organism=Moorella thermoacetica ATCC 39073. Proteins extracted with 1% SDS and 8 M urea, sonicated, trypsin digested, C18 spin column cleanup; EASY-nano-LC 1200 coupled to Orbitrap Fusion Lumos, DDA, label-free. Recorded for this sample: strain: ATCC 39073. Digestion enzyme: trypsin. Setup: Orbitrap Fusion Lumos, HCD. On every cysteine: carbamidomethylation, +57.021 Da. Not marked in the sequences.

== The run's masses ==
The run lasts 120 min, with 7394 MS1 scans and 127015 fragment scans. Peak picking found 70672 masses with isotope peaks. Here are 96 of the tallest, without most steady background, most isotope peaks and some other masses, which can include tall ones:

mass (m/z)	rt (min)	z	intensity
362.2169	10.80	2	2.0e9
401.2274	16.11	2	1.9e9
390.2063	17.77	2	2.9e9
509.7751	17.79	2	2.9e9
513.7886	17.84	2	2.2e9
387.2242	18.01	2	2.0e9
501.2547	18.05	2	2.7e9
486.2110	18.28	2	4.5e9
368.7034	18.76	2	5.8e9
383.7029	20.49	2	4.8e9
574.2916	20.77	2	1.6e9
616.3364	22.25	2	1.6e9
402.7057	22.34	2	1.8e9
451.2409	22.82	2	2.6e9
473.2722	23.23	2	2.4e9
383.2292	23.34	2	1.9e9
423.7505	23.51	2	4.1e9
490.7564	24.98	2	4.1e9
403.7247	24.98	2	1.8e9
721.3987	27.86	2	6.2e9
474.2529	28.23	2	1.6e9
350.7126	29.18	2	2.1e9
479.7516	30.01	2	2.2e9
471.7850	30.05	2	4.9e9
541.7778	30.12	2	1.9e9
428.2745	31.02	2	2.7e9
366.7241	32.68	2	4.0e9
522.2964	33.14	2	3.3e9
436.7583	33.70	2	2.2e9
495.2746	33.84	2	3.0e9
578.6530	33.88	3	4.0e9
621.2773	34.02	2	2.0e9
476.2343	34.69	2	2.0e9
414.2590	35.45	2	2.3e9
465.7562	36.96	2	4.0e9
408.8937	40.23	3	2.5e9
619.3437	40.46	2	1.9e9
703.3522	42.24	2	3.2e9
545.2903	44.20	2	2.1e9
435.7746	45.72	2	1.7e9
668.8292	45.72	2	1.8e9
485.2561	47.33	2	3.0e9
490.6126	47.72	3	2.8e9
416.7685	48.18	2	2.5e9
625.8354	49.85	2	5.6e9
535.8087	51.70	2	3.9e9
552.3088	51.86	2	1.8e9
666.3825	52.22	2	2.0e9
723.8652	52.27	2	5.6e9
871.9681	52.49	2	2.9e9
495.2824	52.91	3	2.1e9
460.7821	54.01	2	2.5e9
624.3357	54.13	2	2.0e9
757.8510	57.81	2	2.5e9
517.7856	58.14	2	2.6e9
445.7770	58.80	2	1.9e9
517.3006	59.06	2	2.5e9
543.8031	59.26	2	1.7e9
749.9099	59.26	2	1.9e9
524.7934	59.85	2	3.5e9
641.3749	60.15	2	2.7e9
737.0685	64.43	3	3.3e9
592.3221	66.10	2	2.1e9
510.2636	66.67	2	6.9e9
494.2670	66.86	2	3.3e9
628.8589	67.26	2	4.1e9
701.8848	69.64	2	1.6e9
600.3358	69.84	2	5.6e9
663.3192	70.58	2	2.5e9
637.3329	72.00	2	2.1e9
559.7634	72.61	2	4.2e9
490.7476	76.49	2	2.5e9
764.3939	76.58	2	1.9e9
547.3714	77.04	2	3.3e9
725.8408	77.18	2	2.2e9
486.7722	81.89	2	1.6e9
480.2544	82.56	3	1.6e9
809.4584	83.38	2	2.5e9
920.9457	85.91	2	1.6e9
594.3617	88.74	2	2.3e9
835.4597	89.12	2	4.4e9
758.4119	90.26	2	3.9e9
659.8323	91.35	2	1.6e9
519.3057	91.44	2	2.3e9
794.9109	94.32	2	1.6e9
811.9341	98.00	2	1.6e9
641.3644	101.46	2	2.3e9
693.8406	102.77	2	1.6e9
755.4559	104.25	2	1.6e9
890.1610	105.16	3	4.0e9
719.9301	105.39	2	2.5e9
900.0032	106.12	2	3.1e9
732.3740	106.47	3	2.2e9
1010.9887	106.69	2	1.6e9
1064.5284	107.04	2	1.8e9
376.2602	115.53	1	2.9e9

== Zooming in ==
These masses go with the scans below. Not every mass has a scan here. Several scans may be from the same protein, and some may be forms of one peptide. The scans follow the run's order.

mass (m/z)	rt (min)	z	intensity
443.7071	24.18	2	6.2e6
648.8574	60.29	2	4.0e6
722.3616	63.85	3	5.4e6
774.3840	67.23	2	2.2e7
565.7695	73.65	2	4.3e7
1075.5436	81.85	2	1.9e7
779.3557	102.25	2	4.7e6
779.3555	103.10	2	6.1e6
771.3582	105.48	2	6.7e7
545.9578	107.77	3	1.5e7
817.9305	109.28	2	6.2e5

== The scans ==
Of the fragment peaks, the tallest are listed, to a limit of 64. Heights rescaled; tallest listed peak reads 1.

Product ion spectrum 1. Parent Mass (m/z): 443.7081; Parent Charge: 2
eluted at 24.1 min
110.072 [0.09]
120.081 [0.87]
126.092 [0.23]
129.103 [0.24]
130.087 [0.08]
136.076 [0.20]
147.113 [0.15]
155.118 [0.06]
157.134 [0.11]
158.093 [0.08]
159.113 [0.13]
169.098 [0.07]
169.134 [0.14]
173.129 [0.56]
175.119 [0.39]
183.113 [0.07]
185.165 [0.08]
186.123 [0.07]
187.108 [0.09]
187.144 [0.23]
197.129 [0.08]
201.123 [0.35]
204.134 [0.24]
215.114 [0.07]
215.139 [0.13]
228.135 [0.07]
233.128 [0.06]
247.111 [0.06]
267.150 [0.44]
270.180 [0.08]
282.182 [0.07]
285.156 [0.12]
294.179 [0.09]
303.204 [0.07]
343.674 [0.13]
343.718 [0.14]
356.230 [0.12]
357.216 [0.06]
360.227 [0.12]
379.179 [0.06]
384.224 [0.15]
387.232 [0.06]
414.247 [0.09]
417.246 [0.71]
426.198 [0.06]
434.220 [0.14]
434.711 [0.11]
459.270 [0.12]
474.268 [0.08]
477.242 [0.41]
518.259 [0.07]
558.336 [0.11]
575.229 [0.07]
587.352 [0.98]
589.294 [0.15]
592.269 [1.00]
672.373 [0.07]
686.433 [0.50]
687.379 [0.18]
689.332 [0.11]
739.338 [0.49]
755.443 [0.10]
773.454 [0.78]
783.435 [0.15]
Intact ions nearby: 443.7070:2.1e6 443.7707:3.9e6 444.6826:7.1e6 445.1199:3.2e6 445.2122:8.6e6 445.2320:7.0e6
What each peak is: {"120.081": "immonium F", "158.093": "y1-NH3", "175.119": "y1", "267.150": "a2", "477.242": "y4", "592.269": "y5", "739.338": "y6"}
Match: FFDNSTR (confident, 98%)

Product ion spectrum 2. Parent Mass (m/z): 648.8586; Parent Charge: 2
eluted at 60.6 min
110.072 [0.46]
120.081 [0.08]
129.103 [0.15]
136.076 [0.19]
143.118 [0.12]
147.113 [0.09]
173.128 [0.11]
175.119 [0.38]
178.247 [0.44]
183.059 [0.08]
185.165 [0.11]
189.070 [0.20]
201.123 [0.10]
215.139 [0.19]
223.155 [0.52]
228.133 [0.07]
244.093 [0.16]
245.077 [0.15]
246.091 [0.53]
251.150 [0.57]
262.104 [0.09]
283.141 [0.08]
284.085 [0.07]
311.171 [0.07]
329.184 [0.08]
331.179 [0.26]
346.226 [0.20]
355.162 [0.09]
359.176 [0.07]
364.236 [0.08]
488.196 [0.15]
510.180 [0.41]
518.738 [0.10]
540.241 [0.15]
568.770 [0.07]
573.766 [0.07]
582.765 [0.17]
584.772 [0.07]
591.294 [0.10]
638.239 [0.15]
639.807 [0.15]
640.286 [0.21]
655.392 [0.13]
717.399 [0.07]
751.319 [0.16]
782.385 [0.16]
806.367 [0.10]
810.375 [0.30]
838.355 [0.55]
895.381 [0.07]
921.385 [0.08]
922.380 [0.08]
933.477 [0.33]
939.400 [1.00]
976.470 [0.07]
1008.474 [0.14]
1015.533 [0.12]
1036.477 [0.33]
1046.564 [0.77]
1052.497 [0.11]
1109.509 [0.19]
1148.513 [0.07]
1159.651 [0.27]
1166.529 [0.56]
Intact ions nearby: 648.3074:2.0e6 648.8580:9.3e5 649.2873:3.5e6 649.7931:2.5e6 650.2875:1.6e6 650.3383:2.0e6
What each peak is: {"110.072": "immonium H", "175.119": "y1", "223.155": "a2", "251.150": "b2", "346.226": "b3-H2O", "364.236": "b3", "591.294": "y4", "933.477": "y7", "1046.564": "y8", "1159.651": "y9"}
Match: HLITLQEWTR (confident, 99%)

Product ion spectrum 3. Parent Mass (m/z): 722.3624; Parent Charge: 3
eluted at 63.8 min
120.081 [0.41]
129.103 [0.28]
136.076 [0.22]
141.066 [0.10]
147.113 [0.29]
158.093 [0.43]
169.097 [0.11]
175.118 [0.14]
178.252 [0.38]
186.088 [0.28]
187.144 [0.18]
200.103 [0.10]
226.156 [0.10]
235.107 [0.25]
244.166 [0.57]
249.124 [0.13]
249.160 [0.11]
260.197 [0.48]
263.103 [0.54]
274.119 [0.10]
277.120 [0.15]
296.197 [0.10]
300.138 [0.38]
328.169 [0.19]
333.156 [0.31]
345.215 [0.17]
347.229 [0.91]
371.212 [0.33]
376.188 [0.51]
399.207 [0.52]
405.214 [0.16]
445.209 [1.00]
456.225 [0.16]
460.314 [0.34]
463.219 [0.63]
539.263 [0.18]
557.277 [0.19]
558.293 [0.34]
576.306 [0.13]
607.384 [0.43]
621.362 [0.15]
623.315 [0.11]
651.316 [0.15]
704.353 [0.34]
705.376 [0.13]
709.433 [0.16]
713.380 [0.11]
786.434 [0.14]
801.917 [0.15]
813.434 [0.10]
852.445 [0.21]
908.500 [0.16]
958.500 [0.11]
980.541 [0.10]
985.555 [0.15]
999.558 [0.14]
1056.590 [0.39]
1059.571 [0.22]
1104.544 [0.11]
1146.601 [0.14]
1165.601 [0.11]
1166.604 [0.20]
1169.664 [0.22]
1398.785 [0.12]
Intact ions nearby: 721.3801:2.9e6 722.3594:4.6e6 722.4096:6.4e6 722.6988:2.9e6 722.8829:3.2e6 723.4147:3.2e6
What each peak is: {"120.081": "immonium F", "129.103": "y1-H2O", "136.076": "immonium Y", "147.113": "y1", "158.093": "a2", "186.088": "b2", "226.156": "y2-H2O", "244.166": "y2", "333.156": "b3", "345.215": "y3", "621.362": "y5", "801.917": "y15++", "852.445": "y16++", "999.558": "y9", "1056.590": "y10", "1169.664": "y11", "1398.785": "y13"}
Match: NAFETGM(+15.99)TQLGGHAIYLTPK (confident, 99%)

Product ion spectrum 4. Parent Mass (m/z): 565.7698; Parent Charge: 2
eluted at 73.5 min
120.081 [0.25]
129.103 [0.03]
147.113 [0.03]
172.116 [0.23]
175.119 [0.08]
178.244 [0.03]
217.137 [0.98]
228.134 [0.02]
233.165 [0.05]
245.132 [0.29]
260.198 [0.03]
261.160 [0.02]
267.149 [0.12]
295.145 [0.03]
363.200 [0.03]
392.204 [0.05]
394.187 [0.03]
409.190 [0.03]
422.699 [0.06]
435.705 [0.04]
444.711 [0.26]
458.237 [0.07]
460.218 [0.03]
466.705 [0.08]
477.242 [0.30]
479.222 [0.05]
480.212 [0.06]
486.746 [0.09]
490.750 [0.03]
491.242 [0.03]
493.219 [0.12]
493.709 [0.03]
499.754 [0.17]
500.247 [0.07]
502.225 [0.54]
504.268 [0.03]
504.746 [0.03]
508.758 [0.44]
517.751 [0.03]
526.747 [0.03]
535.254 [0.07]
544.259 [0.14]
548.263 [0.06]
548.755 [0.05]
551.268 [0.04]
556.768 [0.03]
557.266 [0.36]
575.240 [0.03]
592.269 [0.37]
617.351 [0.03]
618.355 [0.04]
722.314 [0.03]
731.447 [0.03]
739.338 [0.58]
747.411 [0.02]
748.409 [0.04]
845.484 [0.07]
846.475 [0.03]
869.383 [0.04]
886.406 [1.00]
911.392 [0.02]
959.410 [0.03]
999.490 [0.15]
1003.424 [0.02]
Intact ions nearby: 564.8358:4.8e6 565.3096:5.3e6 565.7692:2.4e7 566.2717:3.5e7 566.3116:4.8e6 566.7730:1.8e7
Compared with scan 1, this peptide measures about 244.12 Da heavier. Shared peaks include that scan's y1, y4, y5 and y6.
What each peak is: {"120.081": "immonium F", "175.119": "y1", "217.137": "a2", "233.165": "internal LF-CO", "245.132": "b2", "261.160": "internal LF", "267.149": "internal FF-CO", "295.145": "internal FF", "363.200": "y3", "392.204": "b3", "460.218": "y4-NH3", "477.242": "y4", "491.242": "y8-H2O++", "500.247": "y8++", "556.768": "p-H2O++", "575.240": "y5-NH3", "592.269": "y5", "722.314": "y6-NH3", "739.338": "y6", "869.383": "y7-NH3", "886.406": "y7", "999.490": "y8"}
Match: MLFFDNSTR (confident, 99%)

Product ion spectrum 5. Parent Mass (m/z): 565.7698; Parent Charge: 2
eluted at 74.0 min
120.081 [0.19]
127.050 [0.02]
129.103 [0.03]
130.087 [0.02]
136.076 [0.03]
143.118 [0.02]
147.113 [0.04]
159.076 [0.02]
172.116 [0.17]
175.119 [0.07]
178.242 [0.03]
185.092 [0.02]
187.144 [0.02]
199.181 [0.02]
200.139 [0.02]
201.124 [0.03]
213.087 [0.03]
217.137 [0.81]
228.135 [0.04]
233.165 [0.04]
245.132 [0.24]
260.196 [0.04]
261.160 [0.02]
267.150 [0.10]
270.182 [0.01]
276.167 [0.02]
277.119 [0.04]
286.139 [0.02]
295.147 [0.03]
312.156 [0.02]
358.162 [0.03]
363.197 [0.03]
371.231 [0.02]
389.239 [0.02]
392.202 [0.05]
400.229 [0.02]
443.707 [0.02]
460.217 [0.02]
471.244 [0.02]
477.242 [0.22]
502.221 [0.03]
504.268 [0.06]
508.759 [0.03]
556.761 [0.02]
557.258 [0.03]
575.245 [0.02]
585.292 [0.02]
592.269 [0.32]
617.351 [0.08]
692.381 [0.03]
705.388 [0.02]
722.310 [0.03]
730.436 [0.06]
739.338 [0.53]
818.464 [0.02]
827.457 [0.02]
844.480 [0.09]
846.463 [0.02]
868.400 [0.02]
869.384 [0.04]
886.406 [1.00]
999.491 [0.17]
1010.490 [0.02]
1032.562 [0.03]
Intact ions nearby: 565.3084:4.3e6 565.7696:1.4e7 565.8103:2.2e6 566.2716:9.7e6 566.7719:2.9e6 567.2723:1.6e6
The same precursor as scan 4. Recurring here: scan 4's b3, y1, y3, y4, y5, y6, y7 and y8.
What each peak is: {"120.081": "immonium F", "175.119": "y1", "217.137": "a2", "233.165": "internal LF-CO", "245.132": "b2", "261.160": "internal LF", "267.150": "internal FF-CO", "276.167": "y2", "295.147": "internal FF", "363.197": "y3", "392.202": "b3", "443.707": "y7++", "460.217": "y4-NH3", "477.242": "y4", "556.761": "p-H2O++", "557.258": "p-NH3++", "575.245": "y5-NH3", "592.269": "y5", "722.310": "y6-NH3", "739.338": "y6", "868.400": "y7-H2O", "869.384": "y7-NH3", "886.406": "y7", "999.491": "y8"}
Match: MLFFDNSTR (confident, 99%)

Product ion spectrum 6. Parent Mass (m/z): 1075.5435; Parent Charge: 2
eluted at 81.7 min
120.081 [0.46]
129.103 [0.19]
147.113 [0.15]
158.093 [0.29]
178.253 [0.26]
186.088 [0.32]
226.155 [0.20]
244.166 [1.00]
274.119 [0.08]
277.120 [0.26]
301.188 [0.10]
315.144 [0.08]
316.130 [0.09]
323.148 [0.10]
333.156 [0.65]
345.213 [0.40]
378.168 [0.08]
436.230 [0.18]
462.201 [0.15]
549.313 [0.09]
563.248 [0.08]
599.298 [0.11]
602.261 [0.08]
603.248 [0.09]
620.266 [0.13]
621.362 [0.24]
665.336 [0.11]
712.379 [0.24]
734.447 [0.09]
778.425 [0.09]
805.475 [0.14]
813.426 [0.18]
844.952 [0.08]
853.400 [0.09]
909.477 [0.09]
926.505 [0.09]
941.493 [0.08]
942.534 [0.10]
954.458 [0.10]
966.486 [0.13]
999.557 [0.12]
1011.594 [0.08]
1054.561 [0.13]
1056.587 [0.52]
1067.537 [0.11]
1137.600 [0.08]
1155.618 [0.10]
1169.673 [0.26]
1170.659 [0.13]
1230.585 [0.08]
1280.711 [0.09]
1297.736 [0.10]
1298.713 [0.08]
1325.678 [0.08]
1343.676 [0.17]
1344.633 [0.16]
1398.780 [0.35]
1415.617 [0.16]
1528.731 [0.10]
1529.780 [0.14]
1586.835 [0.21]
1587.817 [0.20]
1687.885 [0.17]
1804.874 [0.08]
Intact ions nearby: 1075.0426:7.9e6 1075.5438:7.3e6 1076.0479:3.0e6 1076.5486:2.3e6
What each peak is: {"120.081": "immonium F", "129.103": "y1-H2O", "147.113": "y1", "158.093": "a2", "186.088": "b2", "226.155": "y2-H2O", "244.166": "y2", "277.120": "internal FE", "315.144": "b3-H2O", "316.130": "b3-NH3", "323.148": "internal GGHA", "333.156": "b3", "345.213": "y3", "378.168": "internal FET", "462.201": "b4", "563.248": "b5", "602.261": "b6-H2O", "603.248": "b6-NH3", "620.266": "b6", "621.362": "y5", "734.447": "y6", "805.475": "y7", "942.534": "y8", "999.557": "y9", "1056.587": "y10", "1169.673": "y11", "1280.711": "y12-NH3", "1297.736": "y12", "1398.780": "y13", "1528.731": "b15", "1586.835": "y15", "1687.885": "y16", "1804.874": "b17"}
Match: NAFETGMTQLGGHAIYLTPK at M+1 (confident, 99%)

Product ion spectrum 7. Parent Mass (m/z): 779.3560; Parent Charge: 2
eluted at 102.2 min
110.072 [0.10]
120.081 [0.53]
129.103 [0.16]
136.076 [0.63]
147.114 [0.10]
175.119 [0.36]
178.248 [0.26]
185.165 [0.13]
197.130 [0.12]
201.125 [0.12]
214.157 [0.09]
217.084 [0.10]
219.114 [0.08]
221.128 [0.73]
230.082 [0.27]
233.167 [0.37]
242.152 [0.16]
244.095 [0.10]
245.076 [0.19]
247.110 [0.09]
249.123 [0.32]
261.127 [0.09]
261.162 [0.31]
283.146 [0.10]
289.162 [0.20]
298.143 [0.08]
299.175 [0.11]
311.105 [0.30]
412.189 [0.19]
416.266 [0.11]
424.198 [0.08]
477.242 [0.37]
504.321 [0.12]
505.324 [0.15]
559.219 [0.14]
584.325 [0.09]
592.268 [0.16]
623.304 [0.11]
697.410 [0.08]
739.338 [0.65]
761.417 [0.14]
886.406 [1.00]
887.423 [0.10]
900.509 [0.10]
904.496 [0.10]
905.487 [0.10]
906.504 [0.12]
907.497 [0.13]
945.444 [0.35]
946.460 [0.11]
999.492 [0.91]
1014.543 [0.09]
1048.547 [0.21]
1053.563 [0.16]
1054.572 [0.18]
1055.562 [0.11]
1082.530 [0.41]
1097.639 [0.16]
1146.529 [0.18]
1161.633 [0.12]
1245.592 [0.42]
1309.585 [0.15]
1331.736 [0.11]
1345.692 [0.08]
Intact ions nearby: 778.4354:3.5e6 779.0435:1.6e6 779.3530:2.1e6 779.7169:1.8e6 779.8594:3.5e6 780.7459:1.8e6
Compared with scan 4, this peptide measures about 427.17 Da heavier. Shared peaks include that scan's y1, y4, y5, y6, y7 and y8.
What each peak is: {"120.081": "immonium F", "136.076": "immonium Y", "175.119": "y1", "221.128": "a2", "233.167": "internal LF-CO", "249.123": "b2", "261.127": "internal M(+15.99)L", "261.162": "internal LF", "311.105": "internal YM(+15.99)", "412.189": "b3", "477.242": "y4", "559.219": "b4", "592.268": "y5", "739.338": "y6", "886.406": "y7", "999.492": "y8", "1082.530": "y9-CH4SO", "1146.529": "y9", "1245.592": "y10-CH4SO", "1309.585": "y10"}
Match: TFYM(+15.99)LFFDNSTR (confident, 99%)
Likely also present: QVGLLGSTSEWLLR/2 at m/z 779.93, with y7 904.496, y9 1048.547, y10 1161.633, y12 1331.736

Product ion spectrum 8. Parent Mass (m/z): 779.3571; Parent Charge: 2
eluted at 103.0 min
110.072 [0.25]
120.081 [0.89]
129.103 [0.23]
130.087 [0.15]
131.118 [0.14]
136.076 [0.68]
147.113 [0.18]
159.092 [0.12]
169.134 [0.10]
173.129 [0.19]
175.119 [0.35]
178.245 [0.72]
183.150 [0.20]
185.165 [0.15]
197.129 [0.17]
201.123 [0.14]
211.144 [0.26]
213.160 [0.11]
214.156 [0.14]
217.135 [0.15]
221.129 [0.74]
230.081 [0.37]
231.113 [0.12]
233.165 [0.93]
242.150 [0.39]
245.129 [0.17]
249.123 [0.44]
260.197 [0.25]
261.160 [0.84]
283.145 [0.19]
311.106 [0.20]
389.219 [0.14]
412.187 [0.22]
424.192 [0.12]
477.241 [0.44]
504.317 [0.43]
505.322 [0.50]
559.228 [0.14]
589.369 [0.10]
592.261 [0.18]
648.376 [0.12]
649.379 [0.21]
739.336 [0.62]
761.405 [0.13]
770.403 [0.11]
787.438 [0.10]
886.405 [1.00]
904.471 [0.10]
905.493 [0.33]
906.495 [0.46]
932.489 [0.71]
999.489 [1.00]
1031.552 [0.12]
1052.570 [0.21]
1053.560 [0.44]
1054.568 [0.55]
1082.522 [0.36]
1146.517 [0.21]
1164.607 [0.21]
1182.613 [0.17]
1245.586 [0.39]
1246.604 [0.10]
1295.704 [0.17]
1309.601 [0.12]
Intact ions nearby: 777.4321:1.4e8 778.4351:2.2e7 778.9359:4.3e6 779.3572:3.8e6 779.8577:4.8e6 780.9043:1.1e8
Same precursor as scan 7. Recurring here: that scan's y1, y4, y5, y6, y7, y8, y9 and y10.
What each peak is: {"120.081": "immonium F", "136.076": "immonium Y", "175.119": "y1", "221.129": "a2", "231.113": "b2-H2O", "249.123": "b2", "412.187": "b3", "424.192": "internal YM(+15.99)L", "477.241": "y4", "559.228": "b4", "592.261": "y5", "739.336": "y6", "886.405": "y7", "999.489": "y8", "1082.522": "y9-CH4SO", "1146.517": "y9", "1245.586": "y10-CH4SO", "1309.601": "y10"}
Match: TFYM(+15.99)LFFDNSTR (confident, 99%)

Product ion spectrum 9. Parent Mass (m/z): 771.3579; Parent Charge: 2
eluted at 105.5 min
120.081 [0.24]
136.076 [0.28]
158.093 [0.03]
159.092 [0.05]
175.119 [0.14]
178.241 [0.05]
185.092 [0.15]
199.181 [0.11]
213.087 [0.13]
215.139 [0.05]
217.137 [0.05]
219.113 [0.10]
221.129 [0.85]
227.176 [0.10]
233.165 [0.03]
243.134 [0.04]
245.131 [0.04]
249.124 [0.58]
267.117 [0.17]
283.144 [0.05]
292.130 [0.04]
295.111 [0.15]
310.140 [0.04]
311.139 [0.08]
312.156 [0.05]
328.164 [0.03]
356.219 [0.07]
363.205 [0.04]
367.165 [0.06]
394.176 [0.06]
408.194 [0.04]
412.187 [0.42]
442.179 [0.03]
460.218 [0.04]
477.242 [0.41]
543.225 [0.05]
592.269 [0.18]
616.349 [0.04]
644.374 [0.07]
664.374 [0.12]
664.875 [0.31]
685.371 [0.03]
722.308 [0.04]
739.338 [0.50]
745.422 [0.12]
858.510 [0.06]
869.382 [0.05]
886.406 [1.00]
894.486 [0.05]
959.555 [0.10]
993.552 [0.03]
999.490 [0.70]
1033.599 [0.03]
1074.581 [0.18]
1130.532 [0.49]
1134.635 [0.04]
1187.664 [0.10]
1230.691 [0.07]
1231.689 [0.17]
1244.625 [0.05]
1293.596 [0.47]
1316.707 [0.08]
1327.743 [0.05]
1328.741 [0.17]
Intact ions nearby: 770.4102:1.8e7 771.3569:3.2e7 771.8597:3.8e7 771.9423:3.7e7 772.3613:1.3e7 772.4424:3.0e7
Relative to scan 7, the neutral mass is about 16.00 Da lighter. Recurring here: that scan's b2, b3, y1, y4, y5, y6, y7 and y8. Moved by the same mass: scan 7's b4 to 543.225, y9 to 1130.532, y10 to 1293.596.
What each peak is: {"120.081": "immonium F", "136.076": "immonium Y", "158.093": "y1-NH3", "175.119": "y1", "217.137": "internal ML-CO", "221.129": "a2", "245.131": "internal ML", "249.124": "b2", "267.117": "internal YM-CO", "283.144": "internal FY-CO", "295.111": "internal YM", "311.139": "internal FY", "394.176": "b3-H2O", "408.194": "internal YML", "412.187": "b3", "442.179": "internal FYM", "460.218": "y4-NH3", "477.242": "y4", "543.225": "b4", "592.269": "y5", "722.308": "y6-NH3", "739.338": "y6", "869.382": "y7-NH3", "886.406": "y7", "999.490": "y8", "1130.532": "y9", "1293.596": "y10"}
Match: TFYMLFFDNSTR (confident, 99%)
Likely also present: LLEIDTLTGEILGR/2 at m/z 771.94, with b2 227.176, b3 356.219, y6 644.374, y7 745.422, y8 858.510, y9 959.555, y10 1074.581, y11 1187.664, y12 1316.707

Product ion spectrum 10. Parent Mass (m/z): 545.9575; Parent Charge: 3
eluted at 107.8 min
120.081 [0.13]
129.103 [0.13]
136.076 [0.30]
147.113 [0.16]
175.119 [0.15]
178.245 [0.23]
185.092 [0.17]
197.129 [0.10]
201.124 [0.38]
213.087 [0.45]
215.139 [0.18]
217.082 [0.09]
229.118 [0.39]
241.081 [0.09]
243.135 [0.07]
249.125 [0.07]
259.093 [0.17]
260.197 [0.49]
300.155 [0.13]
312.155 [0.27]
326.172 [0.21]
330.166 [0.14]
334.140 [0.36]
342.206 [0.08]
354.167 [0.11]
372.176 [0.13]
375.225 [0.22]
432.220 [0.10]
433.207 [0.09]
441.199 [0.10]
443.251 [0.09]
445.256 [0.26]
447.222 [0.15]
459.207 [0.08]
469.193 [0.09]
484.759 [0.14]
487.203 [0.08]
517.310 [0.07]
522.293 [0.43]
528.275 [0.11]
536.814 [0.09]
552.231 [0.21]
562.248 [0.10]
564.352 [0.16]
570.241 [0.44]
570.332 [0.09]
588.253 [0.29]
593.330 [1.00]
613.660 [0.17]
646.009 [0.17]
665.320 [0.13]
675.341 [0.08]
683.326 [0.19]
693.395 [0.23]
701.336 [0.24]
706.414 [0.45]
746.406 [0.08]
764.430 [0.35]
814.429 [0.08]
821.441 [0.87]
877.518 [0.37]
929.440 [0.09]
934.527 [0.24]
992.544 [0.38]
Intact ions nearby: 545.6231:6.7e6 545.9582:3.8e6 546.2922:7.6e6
What each peak is: {"120.081": "immonium F", "129.103": "y1-H2O", "147.113": "y1", "197.129": "internal TL-H2O", "201.124": "internal ID-CO", "215.139": "internal TL", "217.082": "internal DT", "229.118": "internal ID", "241.081": "b2-H2O", "243.135": "internal EI", "259.093": "b2", "260.197": "y2", "300.155": "internal DIA", "312.155": "internal IDT-H2O", "330.166": "internal IDT", "334.140": "internal AFD", "342.206": "internal LLD", "354.167": "b3-H2O", "372.176": "b3", "375.225": "y3", "443.251": "internal IDTL", "447.222": "internal DIAF", "459.207": "a4", "469.193": "b4-H2O", "487.203": "b4", "522.293": "y4", "570.241": "b5-H2O", "588.253": "b5", "593.330": "y5", "683.326": "b6-H2O", "701.336": "b6", "706.414": "y6", "821.441": "y7", "929.440": "b8", "934.527": "y8"}
Match: EEIDTLLDIAFDLK at M+1 (confident, 99%)

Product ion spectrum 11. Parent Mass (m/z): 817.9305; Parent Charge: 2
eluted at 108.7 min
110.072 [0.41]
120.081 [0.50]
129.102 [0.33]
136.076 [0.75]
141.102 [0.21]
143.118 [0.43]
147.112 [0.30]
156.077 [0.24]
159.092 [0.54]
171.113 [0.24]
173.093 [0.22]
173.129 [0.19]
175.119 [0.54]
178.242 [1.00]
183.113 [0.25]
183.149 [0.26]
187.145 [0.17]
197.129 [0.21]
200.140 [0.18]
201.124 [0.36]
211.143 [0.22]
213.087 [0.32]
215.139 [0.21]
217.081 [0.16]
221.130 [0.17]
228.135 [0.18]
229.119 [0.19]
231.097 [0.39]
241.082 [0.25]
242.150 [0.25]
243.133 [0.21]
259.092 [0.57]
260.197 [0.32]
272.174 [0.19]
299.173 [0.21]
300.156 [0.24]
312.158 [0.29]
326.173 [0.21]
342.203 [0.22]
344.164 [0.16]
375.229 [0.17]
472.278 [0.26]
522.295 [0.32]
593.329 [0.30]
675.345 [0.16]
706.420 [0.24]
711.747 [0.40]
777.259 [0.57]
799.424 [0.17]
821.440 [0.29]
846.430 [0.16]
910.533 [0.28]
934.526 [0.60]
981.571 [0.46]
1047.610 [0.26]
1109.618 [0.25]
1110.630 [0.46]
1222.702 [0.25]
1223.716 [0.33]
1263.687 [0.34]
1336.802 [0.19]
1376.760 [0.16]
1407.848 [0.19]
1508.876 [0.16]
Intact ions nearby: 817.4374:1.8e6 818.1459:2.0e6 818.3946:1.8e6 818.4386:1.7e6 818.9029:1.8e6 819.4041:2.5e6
What each peak is: {"120.081": "immonium F", "129.102": "y1-H2O", "147.112": "y1", "231.097": "a2", "241.082": "b2-H2O", "259.092": "b2", "260.197": "y2", "300.156": "internal DIA", "342.203": "internal LLD", "375.229": "y3", "522.295": "y4", "593.329": "y5", "706.420": "y6", "821.440": "y7", "934.526": "y8", "1047.610": "y9", "1263.687": "y11", "1376.760": "y12"}
Match: EEIDTLLDIAFDLK (confident, 99%)
Likely also present: GILWEAVTATALLQAGAHILLMR/3 at m/z 816.80, with b2 171.113, y1 175.119, y8 910.533, y9 981.571, y10 1109.618, y11 1222.702

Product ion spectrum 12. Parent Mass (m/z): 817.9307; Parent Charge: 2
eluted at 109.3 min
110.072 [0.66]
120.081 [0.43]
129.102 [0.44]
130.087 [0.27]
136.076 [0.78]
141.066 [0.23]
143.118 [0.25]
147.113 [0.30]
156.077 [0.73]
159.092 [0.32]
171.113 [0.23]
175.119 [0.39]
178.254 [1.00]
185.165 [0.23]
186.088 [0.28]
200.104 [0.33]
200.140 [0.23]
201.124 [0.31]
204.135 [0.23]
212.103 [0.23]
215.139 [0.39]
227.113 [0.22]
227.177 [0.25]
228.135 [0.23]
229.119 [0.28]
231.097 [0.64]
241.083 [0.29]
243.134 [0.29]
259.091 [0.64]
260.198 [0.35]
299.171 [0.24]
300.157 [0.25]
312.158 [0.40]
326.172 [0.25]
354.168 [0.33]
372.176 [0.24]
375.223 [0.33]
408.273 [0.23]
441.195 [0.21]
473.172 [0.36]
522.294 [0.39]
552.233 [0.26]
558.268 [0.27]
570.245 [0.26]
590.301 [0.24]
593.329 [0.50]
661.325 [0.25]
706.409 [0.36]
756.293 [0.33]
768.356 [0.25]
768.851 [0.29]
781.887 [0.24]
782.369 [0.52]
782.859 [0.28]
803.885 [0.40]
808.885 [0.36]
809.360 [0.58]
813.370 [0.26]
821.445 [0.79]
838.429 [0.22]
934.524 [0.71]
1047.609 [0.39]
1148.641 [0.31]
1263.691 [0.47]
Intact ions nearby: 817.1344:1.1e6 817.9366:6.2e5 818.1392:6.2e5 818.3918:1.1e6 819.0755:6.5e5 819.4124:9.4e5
The same precursor as scan 11. Recurring here: that scan's y3, y4, y5, y6, y7, y8, y9 and y11.
What each peak is: {"120.081": "immonium F", "129.102": "y1-H2O", "130.087": "y1-NH3", "147.113": "y1", "231.097": "a2", "241.083": "b2-H2O", "259.091": "b2", "260.198": "y2", "300.157": "internal DIA", "354.168": "b3-H2O", "372.176": "b3", "375.223": "y3", "522.294": "y4", "570.245": "b5-H2O", "593.329": "y5", "706.409": "y6", "821.445": "y7", "934.524": "y8", "1047.609": "y9", "1148.641": "y10", "1263.691": "y11"}
Match: EEIDTLLDIAFDLK (confident, 99%)

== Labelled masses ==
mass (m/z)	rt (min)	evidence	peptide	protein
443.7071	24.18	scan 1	FFDNSTR	Ornithine carbamoyltransferase (Q2RGZ7)
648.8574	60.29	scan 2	HLITLQEWTR	Ornithine carbamoyltransferase (Q2RGZ7)
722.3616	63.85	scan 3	NAFETGM(+15.99)TQLGGHAIYLTPK	Ornithine carbamoyltransferase (Q2RGZ7)
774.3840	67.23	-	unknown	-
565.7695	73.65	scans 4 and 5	MLFFDNSTR	Ornithine carbamoyltransferase (Q2RGZ7)
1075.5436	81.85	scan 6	NAFETGMTQLGGHAIYLTPK at M+1	Ornithine carbamoyltransferase (Q2RGZ7)
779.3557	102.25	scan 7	TFYM(+15.99)LFFDNSTR	Ornithine carbamoyltransferase (Q2RGZ7)
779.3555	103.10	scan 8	TFYM(+15.99)LFFDNSTR	Ornithine carbamoyltransferase (Q2RGZ7)
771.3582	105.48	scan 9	TFYMLFFDNSTR	Ornithine carbamoyltransferase (Q2RGZ7)
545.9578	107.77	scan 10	EEIDTLLDIAFDLK at M+1	Ornithine carbamoyltransferase (Q2RGZ7)
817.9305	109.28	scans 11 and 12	EEIDTLLDIAFDLK	Ornithine carbamoyltransferase (Q2RGZ7)

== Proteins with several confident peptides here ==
- Scans 1, 2, 3, 4, 5, 6, 7, 8, 9, 10, 11 and 12: 6 peptides of Ornithine carbamoyltransferase (Moth_1996, Q2RGZ7). These scans cover residues 9-32, 48-59 and 62-81 of its 326 residues.